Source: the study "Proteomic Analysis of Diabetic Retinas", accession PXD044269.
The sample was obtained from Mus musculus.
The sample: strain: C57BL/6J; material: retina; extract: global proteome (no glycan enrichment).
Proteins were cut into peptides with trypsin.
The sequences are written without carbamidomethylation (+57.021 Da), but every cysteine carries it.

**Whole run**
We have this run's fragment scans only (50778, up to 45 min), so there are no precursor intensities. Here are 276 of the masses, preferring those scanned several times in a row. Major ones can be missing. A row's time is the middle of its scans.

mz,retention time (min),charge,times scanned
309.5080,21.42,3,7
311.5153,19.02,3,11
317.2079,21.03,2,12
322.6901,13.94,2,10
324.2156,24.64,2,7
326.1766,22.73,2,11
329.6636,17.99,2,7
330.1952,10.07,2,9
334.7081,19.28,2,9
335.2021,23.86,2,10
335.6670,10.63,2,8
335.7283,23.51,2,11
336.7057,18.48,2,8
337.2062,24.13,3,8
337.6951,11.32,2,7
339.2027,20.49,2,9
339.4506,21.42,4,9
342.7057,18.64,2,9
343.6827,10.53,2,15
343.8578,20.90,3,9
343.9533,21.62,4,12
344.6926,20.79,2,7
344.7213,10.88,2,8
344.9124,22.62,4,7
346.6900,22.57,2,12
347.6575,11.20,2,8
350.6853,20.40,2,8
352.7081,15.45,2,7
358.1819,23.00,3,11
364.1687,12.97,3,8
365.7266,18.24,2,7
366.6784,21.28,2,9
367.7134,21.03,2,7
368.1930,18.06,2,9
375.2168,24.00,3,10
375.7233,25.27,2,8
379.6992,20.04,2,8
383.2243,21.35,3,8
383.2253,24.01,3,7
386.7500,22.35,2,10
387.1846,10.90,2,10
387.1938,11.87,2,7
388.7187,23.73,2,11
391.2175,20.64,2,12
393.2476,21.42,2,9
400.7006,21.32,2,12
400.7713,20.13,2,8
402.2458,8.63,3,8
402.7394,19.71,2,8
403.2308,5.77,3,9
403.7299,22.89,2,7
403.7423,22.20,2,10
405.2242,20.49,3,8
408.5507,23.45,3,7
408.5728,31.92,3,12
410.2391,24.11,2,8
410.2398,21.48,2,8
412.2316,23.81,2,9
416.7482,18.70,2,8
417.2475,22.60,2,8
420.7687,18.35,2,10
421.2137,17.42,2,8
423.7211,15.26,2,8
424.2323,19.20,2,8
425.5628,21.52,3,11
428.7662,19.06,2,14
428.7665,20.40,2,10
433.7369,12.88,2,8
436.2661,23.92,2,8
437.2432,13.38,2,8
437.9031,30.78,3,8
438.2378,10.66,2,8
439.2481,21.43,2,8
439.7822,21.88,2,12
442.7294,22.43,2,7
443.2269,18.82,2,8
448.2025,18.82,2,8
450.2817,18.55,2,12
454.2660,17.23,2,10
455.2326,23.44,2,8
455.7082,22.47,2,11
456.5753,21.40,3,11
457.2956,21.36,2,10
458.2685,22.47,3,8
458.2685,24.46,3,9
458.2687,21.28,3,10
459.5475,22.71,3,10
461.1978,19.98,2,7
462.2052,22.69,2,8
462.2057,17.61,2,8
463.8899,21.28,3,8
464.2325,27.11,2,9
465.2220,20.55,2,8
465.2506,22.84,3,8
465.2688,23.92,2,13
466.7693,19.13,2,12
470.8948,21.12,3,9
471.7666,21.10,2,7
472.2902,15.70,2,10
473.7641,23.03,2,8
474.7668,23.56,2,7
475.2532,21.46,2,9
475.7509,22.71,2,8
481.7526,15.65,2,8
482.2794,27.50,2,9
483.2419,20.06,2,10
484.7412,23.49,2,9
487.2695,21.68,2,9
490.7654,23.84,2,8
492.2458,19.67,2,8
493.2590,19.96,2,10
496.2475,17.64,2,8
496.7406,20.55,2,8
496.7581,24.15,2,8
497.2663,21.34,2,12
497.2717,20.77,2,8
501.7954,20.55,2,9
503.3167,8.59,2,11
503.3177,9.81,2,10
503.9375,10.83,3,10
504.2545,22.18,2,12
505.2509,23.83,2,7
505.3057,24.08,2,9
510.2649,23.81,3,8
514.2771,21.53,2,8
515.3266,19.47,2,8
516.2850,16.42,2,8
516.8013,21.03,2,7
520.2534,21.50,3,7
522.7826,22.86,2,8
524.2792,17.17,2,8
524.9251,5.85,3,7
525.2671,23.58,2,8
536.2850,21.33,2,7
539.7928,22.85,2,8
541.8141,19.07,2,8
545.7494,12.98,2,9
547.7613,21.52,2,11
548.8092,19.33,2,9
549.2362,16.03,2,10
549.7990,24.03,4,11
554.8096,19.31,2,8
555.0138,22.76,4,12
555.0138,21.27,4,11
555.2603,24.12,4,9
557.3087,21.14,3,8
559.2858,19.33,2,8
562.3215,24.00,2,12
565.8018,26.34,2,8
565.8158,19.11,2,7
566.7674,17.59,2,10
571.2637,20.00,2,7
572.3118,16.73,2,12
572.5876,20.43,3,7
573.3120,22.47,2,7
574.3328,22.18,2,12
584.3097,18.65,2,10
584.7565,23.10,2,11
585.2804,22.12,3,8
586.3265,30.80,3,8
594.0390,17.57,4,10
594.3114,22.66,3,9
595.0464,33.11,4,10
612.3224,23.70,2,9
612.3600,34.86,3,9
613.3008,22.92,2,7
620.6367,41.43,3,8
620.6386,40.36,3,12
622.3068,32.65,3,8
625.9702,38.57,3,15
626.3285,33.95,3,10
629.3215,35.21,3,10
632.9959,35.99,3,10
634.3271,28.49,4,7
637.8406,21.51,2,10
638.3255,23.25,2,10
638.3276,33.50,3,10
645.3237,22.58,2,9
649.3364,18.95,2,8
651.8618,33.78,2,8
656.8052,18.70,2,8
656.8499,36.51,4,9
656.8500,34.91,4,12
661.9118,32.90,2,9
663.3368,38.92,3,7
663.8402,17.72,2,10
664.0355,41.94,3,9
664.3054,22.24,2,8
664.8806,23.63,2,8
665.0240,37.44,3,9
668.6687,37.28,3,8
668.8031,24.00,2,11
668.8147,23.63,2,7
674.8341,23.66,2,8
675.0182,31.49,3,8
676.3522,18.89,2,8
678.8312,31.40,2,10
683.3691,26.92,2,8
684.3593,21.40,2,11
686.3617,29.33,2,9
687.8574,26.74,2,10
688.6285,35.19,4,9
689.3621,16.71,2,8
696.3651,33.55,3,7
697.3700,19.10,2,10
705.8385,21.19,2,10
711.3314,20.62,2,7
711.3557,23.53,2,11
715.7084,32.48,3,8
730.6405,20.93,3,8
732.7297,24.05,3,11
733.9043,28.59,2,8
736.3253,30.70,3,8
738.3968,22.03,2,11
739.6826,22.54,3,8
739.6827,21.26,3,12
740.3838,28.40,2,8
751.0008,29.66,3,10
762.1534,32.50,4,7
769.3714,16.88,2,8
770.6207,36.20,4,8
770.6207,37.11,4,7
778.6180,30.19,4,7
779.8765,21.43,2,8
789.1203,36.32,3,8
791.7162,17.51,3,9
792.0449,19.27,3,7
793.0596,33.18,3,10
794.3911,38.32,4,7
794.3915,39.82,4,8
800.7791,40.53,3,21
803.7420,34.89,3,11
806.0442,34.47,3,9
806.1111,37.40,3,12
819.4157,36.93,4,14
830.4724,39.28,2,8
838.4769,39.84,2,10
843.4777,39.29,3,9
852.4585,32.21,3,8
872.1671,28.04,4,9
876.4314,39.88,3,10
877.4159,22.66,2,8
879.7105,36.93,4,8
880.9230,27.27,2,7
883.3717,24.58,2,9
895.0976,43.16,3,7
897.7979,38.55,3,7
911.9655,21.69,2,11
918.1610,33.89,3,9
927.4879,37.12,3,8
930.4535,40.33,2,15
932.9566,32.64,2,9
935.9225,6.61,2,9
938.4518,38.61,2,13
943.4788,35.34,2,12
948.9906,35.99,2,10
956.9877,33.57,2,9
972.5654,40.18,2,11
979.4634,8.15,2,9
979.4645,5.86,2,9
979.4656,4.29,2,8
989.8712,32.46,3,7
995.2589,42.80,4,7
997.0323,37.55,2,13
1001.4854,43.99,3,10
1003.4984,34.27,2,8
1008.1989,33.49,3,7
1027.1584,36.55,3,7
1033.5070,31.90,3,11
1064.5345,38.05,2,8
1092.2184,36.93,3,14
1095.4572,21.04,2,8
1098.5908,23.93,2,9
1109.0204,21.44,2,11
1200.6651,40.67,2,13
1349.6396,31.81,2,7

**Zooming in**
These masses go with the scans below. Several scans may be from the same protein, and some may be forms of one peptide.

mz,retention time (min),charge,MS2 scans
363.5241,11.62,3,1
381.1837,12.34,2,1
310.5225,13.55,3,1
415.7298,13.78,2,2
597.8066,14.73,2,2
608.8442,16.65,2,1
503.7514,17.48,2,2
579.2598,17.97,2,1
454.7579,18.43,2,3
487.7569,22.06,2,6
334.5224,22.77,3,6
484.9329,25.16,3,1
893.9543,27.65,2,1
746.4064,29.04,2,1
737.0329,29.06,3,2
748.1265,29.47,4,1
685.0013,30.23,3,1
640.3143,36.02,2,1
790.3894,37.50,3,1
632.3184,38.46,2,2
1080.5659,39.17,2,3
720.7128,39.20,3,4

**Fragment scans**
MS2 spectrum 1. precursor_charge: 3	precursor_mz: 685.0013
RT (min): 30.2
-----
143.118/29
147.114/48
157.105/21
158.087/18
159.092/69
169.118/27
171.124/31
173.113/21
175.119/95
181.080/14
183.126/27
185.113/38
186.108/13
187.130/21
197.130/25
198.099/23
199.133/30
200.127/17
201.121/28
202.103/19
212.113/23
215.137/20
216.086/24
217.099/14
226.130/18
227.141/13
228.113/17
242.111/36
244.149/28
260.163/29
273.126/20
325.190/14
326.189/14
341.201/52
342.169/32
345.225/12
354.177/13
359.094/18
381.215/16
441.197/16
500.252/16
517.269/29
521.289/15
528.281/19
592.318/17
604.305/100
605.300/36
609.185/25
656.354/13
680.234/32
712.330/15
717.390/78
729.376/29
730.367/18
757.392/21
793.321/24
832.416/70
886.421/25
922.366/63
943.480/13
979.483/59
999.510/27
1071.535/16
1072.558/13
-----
Leading candidate: GTGGVDTAATGSVFDISNLDR (prob. 90%)
Explained peaks:
175.119 y1
517.269 y4
604.305 y5
717.390 y6
832.416 y7
979.483 y8
500.252 y4-NH3
354.177 b5-H2O
712.330 b9-H2O

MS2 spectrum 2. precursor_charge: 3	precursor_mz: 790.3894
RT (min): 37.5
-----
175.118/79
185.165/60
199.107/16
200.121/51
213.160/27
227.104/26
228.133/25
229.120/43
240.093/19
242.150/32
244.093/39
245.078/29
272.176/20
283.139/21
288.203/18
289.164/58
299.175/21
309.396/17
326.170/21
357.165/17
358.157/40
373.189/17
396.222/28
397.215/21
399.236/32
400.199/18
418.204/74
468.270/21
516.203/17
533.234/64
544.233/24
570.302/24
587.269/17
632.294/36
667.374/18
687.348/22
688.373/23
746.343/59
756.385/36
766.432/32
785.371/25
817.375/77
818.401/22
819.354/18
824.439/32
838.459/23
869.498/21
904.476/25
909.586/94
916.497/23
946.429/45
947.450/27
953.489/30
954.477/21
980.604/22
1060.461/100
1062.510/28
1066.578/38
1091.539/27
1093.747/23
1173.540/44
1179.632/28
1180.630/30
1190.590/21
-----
Leading candidate: none found

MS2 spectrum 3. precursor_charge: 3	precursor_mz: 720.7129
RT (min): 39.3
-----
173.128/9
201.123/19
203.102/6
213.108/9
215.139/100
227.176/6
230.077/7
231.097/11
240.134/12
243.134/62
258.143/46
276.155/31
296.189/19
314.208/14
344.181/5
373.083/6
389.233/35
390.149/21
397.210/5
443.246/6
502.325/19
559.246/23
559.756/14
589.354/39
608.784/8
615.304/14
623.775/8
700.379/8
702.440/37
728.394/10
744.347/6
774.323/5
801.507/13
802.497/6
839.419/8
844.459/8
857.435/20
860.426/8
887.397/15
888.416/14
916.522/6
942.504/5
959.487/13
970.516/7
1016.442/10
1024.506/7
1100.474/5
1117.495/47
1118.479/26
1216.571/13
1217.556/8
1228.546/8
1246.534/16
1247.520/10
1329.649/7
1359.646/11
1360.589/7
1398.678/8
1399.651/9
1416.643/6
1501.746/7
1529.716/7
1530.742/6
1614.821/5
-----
Leading candidate: IETELRDICNDVLSLLEK (prob. 99%)
Explained peaks:
276.155 y2
389.233 y3
502.325 y4
589.354 y5
702.440 y6
801.507 y7
916.522 y8
844.459 y14++
959.487 y16++
243.134 b2
344.181 b3
857.435 b7
970.516 b8
258.143 y2-H2O
839.419 b7-H2O
215.139 a2
173.128 int(LS-CO)
201.123 int(LS)
203.102 int(ET-CO)
227.176 int(LL)
230.077 int(ND)
231.097 int(ET)
314.208 int(LSL)
443.246 int(SLLE)

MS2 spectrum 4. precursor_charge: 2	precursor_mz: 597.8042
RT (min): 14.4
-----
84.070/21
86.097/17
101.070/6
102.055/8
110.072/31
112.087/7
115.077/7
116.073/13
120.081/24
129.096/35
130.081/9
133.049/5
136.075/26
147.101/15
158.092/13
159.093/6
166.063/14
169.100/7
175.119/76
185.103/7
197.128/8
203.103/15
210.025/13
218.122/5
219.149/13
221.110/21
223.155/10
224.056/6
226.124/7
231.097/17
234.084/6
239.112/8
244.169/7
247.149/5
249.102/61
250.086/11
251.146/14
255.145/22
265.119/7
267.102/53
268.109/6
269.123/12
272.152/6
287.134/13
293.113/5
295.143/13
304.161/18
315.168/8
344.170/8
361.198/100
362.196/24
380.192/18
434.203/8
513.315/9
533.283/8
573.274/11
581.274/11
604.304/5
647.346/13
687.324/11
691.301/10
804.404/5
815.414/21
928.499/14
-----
Leading candidate: EHIKNPDWR (prob. 99%)
Explained peaks:
175.119 y1
361.198 y2
573.274 y4
687.324 y5
815.414 y6
928.499 y7
533.283 y8++
380.192 b3
158.092 y1-NH3
249.102 b2-H2O
102.055 a1
239.112 a2
86.097 immonium L/I
110.072 immonium H
112.087 immonium R-NH3
159.093 immonium W

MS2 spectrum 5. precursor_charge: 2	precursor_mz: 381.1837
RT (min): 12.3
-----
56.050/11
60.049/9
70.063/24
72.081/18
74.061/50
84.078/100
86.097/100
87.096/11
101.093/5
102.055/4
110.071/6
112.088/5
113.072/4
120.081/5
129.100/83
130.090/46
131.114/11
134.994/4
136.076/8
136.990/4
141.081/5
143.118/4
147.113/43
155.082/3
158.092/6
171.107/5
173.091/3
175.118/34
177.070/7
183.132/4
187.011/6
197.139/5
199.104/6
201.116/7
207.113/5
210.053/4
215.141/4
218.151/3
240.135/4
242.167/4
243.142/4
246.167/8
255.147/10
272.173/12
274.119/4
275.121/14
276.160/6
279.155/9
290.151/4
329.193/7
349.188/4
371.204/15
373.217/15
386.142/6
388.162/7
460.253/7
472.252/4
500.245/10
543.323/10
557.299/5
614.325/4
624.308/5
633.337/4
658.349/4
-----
Leading candidate: M(+15.99)GPGIDR (prob. 55%); else M(+15.99)GPGVER (prob. 20%)
Explained peaks (first sequence):
175.118 y1
290.151 y2
460.253 y4
557.299 y5
279.155 y5++
614.325 y6
158.092 y1-NH3
177.070 a2
274.119 a3
70.063 immonium P
86.097 immonium L/I
112.088 immonium R-NH3

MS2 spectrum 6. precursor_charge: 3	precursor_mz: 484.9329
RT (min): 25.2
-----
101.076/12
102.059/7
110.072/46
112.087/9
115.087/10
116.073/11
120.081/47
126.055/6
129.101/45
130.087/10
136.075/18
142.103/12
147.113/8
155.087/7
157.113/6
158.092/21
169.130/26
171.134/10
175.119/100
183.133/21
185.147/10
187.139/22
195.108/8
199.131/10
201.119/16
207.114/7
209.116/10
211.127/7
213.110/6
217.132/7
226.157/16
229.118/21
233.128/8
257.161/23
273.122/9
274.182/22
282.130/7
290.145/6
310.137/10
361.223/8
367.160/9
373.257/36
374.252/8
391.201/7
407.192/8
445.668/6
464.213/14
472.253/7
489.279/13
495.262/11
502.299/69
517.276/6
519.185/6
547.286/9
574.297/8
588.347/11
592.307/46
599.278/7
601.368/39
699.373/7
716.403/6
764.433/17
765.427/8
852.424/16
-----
Leading candidate: KPPPDGPYVEVVR (prob. 99%)
Explained peaks:
175.119 y1
274.182 y2
373.257 y3
502.299 y4
601.368 y5
764.433 y6
517.276 y9++
226.157 b2
592.307 b6
852.424 b8
158.092 y1-NH3
257.161 y2-NH3
574.297 b6-H2O
229.118 int(VE)
367.160 int(PPDG)
407.192 int(PPPD)
464.213 int(PPPDG)
112.087 immonium R-NH3
136.075 immonium Y

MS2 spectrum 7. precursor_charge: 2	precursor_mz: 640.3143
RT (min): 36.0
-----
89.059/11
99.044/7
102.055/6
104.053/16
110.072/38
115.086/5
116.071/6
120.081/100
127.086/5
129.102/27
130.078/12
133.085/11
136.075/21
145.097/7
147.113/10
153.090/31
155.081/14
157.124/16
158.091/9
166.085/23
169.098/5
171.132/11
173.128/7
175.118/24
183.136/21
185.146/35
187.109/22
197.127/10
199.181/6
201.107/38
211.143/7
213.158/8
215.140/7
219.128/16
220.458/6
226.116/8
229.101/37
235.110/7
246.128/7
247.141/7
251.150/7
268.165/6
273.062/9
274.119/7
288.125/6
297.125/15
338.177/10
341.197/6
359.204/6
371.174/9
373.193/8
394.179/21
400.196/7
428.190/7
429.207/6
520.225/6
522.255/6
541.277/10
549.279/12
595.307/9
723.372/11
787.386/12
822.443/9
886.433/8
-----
Leading candidate: GPLCLVM(+15.99)VPMF (prob. 99%)
Explained peaks:
166.085 y1
297.125 y2
394.179 y3
155.081 b2
268.165 b3
428.190 b4
541.277 b5
787.386 b7
127.086 a2
371.174 int(PLC)
520.225 int(CLVM(+15.99))
104.053 immonium M
120.081 immonium F

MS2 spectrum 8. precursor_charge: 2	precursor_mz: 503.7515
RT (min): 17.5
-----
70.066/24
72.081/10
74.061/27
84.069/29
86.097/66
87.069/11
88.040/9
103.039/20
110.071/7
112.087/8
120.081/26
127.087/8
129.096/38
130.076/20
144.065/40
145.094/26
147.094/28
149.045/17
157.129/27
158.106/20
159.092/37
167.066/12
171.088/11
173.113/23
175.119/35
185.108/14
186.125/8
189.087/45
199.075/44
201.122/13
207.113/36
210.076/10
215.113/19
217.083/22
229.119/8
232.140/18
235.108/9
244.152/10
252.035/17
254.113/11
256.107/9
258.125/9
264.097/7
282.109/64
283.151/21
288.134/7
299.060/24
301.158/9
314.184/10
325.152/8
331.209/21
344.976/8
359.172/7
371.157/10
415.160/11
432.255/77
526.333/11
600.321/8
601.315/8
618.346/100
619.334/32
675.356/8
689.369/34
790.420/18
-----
Leading candidate: DTTAWTVGR (prob. 99%)
Explained peaks:
175.119 y1
232.140 y2
331.209 y3
432.255 y4
689.369 y6
790.420 y7
217.083 b2
215.113 y2-NH3
314.184 y3-NH3
600.321 y5-H2O
601.315 y5-NH3
301.158 y5-NH3++
371.157 b4-H2O
88.040 a1
189.087 a2
359.172 int(TAW)
72.081 immonium V
74.061 immonium T
112.087 immonium R-NH3
159.092 immonium W

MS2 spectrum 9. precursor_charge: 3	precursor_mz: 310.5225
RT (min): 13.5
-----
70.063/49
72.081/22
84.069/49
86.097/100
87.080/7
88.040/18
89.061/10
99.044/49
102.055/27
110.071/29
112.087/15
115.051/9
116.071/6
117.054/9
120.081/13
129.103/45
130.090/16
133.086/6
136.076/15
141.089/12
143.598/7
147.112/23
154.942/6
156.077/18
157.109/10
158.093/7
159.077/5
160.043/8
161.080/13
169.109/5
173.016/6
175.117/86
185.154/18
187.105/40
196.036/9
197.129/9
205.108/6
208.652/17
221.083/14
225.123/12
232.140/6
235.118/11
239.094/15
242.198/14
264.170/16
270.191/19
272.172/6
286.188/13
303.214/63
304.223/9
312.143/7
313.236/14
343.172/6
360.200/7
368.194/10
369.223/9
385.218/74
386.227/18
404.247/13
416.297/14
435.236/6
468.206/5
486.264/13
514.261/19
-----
Leading candidate: RLDELKR (prob. 99%)
Explained peaks:
175.117 y1
303.214 y2
416.297 y3
208.652 y3++
270.191 b2
385.218 b3
514.261 b4
157.109 y1-H2O
158.093 y1-NH3
286.188 y2-NH3
143.598 y2-NH3++
264.170 y4-H2O++
368.194 b3-NH3
242.198 a2
486.264 a4
86.097 immonium L/I
88.040 immonium D
102.055 immonium E
112.087 immonium R-NH3

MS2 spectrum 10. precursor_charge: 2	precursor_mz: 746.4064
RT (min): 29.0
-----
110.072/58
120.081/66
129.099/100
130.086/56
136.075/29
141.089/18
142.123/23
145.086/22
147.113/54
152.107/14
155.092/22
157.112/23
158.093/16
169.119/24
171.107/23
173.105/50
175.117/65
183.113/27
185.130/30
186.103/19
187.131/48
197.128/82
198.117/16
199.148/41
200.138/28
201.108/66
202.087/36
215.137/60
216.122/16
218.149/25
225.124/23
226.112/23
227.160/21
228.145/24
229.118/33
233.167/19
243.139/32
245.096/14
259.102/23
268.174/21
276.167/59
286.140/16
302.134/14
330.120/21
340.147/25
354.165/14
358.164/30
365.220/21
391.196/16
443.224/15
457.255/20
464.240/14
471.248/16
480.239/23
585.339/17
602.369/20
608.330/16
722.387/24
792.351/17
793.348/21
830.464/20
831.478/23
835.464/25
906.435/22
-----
Leading candidate: LTAEELLNKDFAK (prob. 99%)
Explained peaks:
147.113 y1
218.149 y2
365.220 y3
480.239 y4
608.330 y5
722.387 y6
835.464 y7
215.137 b2
130.086 y1-NH3
200.138 y2-H2O
197.128 b2-H2O
302.134 int(TAE)
391.196 int(KDF)
120.081 immonium F

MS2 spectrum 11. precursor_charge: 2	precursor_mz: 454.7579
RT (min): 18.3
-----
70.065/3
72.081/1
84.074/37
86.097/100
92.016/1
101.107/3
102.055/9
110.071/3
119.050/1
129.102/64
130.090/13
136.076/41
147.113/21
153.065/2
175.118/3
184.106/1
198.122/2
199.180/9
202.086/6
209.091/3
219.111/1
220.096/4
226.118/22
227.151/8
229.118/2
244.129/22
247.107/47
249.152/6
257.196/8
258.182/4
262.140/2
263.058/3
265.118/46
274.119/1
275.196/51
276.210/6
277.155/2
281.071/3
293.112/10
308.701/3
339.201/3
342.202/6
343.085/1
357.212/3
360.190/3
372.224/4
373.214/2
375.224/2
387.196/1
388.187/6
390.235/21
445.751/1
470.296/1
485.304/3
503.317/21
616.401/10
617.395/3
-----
Leading candidate: EYLKLDK (prob. 99%)
Explained peaks:
147.113 y1
262.140 y2
375.224 y3
503.317 y4
616.401 y5
308.701 y5++
390.235 y6++
293.112 b2
129.102 y1-H2O
244.129 y2-H2O
357.212 y3-H2O
485.304 y4-H2O
388.187 b3-H2O
102.055 a1
265.118 a2
445.751 precursor-H2O++
229.118 int(LD)
277.155 int(YL)
470.296 int(LKLD)
86.097 immonium L/I
101.107 immonium K
136.076 immonium Y

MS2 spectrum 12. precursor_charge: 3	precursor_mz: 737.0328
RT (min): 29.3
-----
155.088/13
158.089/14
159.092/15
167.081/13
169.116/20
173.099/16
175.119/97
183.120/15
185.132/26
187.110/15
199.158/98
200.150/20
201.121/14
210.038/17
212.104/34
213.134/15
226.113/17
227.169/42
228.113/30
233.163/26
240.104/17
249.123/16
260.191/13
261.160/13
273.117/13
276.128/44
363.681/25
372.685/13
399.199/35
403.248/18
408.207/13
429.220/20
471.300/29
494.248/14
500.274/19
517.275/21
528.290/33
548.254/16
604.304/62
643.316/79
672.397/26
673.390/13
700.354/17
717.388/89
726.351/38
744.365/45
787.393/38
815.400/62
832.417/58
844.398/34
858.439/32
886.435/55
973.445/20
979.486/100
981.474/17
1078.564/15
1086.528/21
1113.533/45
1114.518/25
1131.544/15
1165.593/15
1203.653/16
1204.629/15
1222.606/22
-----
Against scan 1, this peptide measures about 156.09 Da heavier. Shared peaks include that scan's y1, y4, y5, y6, y7 and y8.
Leading candidate: RGTGGVDTAATGSVFDISNLDR (prob. 99%)
Explained peaks:
175.119 y1
517.275 y4
604.304 y5
717.388 y6
832.417 y7
979.486 y8
1078.564 y9
1165.593 y10
1222.606 y11
429.220 b5
528.290 b6
643.316 b7
744.365 b8
372.685 b8++
815.400 b9
408.207 b9++
886.435 b10
494.248 b11++
1131.544 b13
273.117 y2-NH3
700.354 y6-NH3
726.351 b8-H2O
363.681 b8-H2O++
399.199 b9-H2O++
1113.533 b13-H2O
1114.518 b13-NH3
858.439 a10

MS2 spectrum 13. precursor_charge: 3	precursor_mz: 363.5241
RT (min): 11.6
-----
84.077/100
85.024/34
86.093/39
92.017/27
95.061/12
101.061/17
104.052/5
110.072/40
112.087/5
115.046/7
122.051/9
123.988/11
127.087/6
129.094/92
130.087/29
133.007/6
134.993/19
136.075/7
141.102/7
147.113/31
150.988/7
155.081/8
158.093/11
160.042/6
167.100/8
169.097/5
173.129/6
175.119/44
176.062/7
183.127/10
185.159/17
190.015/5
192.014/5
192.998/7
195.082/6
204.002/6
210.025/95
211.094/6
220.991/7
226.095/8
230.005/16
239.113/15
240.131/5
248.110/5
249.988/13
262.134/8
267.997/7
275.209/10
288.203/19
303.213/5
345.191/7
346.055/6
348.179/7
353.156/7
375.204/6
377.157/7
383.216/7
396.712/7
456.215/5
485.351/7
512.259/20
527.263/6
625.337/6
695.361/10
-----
Leading candidate: GAAPPPAASGHR (prob. 90%)
Explained peaks:
175.119 y1
527.263 y5
695.361 y7
348.179 y7++
396.712 y8++
158.093 y1-NH3
110.072 immonium H
112.087 immonium R-NH3

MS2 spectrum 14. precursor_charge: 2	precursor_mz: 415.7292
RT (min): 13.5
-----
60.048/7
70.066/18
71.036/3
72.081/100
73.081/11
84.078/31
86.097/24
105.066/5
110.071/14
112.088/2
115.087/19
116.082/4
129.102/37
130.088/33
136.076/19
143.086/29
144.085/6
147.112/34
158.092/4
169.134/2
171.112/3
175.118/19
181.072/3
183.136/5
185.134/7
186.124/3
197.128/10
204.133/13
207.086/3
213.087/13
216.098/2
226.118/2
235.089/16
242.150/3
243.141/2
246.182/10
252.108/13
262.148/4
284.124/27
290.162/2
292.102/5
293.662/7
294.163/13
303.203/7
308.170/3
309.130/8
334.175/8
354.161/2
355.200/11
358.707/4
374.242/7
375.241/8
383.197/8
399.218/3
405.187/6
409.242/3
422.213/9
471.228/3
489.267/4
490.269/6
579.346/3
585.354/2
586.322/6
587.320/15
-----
Leading candidate: NHGLYVK (prob. 99%)
Explained peaks:
147.112 y1
246.182 y2
409.242 y3
579.346 y5
358.707 y6++
252.108 b2
309.130 b3
422.213 b4
129.102 y1-H2O
130.088 y1-NH3
292.102 b3-NH3
405.187 b4-NH3
308.170 int(HGL)
334.175 int(GLY)
72.081 immonium V
86.097 immonium L/I
110.071 immonium H
136.076 immonium Y

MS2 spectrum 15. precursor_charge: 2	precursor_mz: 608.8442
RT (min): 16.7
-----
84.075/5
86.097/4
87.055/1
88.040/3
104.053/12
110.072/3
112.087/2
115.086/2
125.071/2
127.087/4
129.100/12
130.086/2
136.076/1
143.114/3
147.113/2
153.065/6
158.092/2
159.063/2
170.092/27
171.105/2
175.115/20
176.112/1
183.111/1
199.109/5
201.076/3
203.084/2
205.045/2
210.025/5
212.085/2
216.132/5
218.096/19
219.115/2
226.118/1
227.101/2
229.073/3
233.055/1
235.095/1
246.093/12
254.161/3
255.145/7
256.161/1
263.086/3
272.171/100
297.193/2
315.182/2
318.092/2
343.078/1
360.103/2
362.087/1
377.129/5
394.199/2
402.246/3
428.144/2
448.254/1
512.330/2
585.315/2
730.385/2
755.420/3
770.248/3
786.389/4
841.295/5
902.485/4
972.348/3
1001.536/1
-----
Leading candidate: SKVFGLHSVSR (prob. 90%)
Explained peaks:
448.254 y4
585.315 y5
755.420 y7
902.485 y8
1001.536 y9
216.132 b2
158.092 y1-NH3
199.109 b2-NH3
297.193 b3-H2O
86.097 immonium L/I
110.072 immonium H
112.087 immonium R-NH3

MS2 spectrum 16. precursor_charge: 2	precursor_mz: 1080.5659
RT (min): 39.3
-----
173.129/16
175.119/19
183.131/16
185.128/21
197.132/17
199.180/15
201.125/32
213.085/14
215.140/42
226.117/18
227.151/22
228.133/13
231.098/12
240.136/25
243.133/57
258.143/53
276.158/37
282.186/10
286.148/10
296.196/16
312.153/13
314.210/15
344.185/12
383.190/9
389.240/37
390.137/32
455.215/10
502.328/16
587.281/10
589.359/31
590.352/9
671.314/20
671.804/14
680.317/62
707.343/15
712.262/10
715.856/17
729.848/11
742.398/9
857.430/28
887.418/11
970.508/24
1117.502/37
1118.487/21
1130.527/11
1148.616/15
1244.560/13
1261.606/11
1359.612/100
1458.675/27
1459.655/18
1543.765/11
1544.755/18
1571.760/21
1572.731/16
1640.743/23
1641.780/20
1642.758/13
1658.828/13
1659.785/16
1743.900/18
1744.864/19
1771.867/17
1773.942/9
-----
The same neutral mass as scan 3, in a different charge state and at about the same time. Recurring here: that scan's b2, b3, b7, b8, y2, y3, y4 and y5.
Leading candidate: IETELRDICNDVLSLLEK (prob. 99%)
Explained peaks:
276.158 y2
389.240 y3
502.328 y4
589.359 y5
243.133 b2
344.185 b3
742.398 b6
857.430 b7
970.508 b8
1359.612 b11
680.317 b11++
1458.675 b12
729.848 b12++
1571.760 b13
1658.828 b14
1771.867 b15
258.143 y2-H2O
455.215 b4-H2O
671.314 b11-H2O++
671.804 b11-NH3++
1641.780 b14-NH3
215.140 a2
1743.900 a15
173.129 int(LS-CO)
201.125 int(LS)
213.085 int(ET-H2O)
231.098 int(ET)

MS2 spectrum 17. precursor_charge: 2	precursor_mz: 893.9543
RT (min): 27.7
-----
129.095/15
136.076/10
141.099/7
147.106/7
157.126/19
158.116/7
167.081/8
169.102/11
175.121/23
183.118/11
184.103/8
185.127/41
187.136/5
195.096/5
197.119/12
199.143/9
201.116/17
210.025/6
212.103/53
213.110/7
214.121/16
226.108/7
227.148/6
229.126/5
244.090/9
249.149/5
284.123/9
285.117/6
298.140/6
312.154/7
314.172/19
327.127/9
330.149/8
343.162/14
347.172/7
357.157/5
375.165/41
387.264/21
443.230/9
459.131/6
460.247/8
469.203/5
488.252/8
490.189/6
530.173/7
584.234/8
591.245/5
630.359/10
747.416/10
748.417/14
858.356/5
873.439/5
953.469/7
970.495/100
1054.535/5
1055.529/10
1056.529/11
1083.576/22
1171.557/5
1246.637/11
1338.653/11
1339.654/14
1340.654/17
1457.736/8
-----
Leading candidate: ITDPNYLPNEQDVLR (prob. 99%)
Explained peaks:
175.121 y1
630.359 y5
873.439 y7
970.495 y8
1083.576 y9
1246.637 y10
1457.736 y12
953.469 y8-NH3
312.154 b3-H2O
327.127 int(DPN)
343.162 int(QDV)
375.165 int(PNY)
469.203 int(PNEQ)
488.252 int(PNYL)
490.189 int(DPNY)
584.234 int(PNEQD)
136.076 immonium Y

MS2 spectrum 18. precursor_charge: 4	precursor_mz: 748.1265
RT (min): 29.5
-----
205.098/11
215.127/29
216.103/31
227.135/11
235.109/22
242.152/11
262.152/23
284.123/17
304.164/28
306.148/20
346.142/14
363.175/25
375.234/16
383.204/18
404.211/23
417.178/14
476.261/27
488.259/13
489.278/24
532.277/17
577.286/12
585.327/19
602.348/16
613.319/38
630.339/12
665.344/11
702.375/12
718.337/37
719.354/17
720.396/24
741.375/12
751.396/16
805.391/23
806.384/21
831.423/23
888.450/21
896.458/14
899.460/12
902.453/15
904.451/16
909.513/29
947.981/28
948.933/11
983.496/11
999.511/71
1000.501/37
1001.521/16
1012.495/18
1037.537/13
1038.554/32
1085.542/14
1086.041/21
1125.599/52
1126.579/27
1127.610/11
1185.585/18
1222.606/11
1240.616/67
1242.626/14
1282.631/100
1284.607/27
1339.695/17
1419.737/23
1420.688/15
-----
Leading candidate: LSSQYAAVFGAPGHALHPGEPALGEVEER (prob. 90%)
Explained peaks:
304.164 y2
532.277 y4
718.337 y6
831.423 y7
902.453 y8
999.511 y9
1185.585 y11
1282.631 y12
899.460 y17++
947.981 y18++
983.496 y19++
1085.542 y21++
1126.579 y22-NH3++
242.152 int(AAV)
284.123 int(PGE)
306.148 int(YAA)
476.261 int(PGHAL)
613.319 int(PGHALH)
1086.041 y21++ isotope

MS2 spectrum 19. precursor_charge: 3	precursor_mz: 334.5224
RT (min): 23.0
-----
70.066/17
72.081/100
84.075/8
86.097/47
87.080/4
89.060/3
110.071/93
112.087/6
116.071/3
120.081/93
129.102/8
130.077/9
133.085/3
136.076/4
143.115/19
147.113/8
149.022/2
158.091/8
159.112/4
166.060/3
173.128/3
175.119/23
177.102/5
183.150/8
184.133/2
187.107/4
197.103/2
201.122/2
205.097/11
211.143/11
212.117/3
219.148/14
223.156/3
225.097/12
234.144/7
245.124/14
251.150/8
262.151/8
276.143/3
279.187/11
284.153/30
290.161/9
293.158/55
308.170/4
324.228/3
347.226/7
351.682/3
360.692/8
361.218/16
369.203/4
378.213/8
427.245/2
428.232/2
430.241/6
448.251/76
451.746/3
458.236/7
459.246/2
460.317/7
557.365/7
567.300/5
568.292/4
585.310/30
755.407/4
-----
Leading candidate: VFGLHSVSR (prob. 99%)
Explained peaks:
175.119 y1
262.151 y2
361.218 y3
448.251 y4
585.310 y5
293.158 y5++
378.213 y7++
451.746 y8++
158.091 y1-NH3
245.124 y2-NH3
430.241 y4-H2O
567.300 y5-H2O
284.153 y5-H2O++
369.203 y7-H2O++
219.148 a2
159.112 int(SV-CO)
177.102 int(FG-CO)
187.107 int(SV)
197.103 int(HS-CO)
205.097 int(FG)
223.156 int(LH-CO)
225.097 int(HS)
251.150 int(LH)
308.170 int(GLH)
72.081 immonium V
86.097 immonium L/I
110.071 immonium H
112.087 immonium R-NH3
120.081 immonium F

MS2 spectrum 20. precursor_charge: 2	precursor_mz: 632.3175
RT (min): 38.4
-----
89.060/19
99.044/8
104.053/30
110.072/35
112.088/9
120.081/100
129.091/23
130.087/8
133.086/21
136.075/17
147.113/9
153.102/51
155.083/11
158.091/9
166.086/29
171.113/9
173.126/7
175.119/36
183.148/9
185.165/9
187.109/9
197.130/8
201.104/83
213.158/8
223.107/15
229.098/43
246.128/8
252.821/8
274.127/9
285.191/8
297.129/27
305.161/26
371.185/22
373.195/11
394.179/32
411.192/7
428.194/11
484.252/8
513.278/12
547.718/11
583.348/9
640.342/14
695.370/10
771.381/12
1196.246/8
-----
Compared with scan 7, the neutral mass is about 15.99 Da lighter. The peaks in common include that scan's b2, b4, y1, y2 and y3. Shifted by that mass: that scan's b7 to 771.381.
Leading candidate: GPLCLVMVPMF (prob. 99%)
Explained peaks:
166.086 y1
297.129 y2
394.179 y3
155.083 b2
428.194 b4
640.342 b6
771.381 b7
104.053 immonium M
120.081 immonium F

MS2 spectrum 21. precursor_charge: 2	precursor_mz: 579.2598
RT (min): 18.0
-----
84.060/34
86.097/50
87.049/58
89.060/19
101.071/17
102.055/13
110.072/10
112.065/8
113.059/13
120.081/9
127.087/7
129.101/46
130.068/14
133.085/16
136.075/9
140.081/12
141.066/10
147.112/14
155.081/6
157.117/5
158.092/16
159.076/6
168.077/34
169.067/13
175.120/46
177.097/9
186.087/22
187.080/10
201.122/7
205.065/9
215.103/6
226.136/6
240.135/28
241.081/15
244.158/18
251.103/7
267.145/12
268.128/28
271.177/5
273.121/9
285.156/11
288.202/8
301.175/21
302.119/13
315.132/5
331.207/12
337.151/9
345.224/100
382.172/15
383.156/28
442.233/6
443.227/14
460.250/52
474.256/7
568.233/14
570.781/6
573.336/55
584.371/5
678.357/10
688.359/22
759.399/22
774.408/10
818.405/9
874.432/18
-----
Leading candidate: none found

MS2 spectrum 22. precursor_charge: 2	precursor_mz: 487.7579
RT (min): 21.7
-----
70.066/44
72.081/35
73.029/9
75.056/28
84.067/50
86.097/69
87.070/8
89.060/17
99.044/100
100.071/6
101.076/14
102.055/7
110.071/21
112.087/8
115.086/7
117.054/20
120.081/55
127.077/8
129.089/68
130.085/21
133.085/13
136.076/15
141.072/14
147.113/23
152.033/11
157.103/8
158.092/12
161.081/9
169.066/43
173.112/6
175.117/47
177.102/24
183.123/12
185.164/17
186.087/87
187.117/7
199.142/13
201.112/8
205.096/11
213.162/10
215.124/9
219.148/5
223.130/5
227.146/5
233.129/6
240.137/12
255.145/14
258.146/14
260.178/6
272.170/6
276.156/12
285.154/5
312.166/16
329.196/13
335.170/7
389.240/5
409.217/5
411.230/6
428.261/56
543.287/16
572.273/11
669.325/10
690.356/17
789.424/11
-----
Leading candidate: GQVFDVGPR (prob. 99%)
Explained peaks:
175.117 y1
272.170 y2
329.196 y3
428.261 y4
543.287 y5
690.356 y6
789.424 y7
186.087 b2
285.154 b3
255.145 y2-NH3
312.166 y3-NH3
411.230 y4-NH3
158.092 a2
70.066 immonium P
72.081 immonium V
112.087 immonium R-NH3
120.081 immonium F

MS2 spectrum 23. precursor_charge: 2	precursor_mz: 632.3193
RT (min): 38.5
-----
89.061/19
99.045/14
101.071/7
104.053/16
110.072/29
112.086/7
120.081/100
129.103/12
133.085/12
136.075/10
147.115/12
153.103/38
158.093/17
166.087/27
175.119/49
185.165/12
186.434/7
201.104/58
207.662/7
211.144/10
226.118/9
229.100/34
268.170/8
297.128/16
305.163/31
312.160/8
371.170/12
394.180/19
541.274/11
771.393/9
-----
The same precursor as scan 20 and at about the same time. Recurring here: scan 20's b7, y1, y2 and y3.
Leading candidate: GPLCLVMVPMF (prob. 99%)
Explained peaks:
166.087 y1
297.128 y2
394.180 y3
268.170 b3
541.274 b5
771.393 b7
104.053 immonium M
120.081 immonium F

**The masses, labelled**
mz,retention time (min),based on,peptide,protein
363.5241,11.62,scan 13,GAAPPPAASGHR,Map1a
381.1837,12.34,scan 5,M(+15.99)GPGIDR (uncertain),"Hnrnpm, if the peptide is right"
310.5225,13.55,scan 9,RLDELKR,Atp5me (or a close relative)
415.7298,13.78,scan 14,NHGLYVK,Ganab
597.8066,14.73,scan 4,EHIKNPDWR,Kpnb1
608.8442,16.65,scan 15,SKVFGLHSVSR,Crmp1
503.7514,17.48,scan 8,DTTAWTVGR,Kpnb1
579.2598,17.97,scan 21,not assigned,-
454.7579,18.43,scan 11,EYLKLDK,Cnot1
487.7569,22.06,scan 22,GQVFDVGPR,Mapk1
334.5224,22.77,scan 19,VFGLHSVSR,Crmp1
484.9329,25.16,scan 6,KPPPDGPYVEVVR,Gsta4
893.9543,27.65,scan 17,ITDPNYLPNEQDVLR,Gnat2
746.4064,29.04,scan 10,LTAEELLNKDFAK,Aak1
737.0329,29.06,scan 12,RGTGGVDTAATGSVFDISNLDR,Ckmt1
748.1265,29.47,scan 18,LSSQYAAVFGAPGHALHPGEPALGEVEER,Map1a
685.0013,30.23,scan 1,GTGGVDTAATGSVFDISNLDR,Ckmt1
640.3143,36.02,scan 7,GPLCLVM(+15.99)VPMF,Lacrein (Q66VB7)
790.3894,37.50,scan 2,not assigned,-
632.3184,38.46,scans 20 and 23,GPLCLVMVPMF,Lacrein (Q66VB7)
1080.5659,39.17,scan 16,IETELRDICNDVLSLLEK,Ywhaz
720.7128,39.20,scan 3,IETELRDICNDVLSLLEK,Ywhaz

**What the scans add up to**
- Scans 1 and 12: 2 peptides of Creatine kinase U-type, mitochondrial (Ckmt1, P30275). These scans cover residues 354-375 of its 418 residues.
- Scans 4 and 8: 2 peptides of Importin subunit beta-1 (Kpnb1, P70168). These scans cover residues 373-381 and 426-434 of its 876 residues.
- Scans 13 and 18: 2 peptides of Microtubule-associated protein 1A (Map1a, Q9QYR6). These scans cover residues 510-521 and 950-978 of its 2776 residues.
- Scans 15 and 19: 2 peptides of Dihydropyrimidinase-related protein 1 (Crmp1, P97427). These scans cover residues 486-496 of its 572 residues.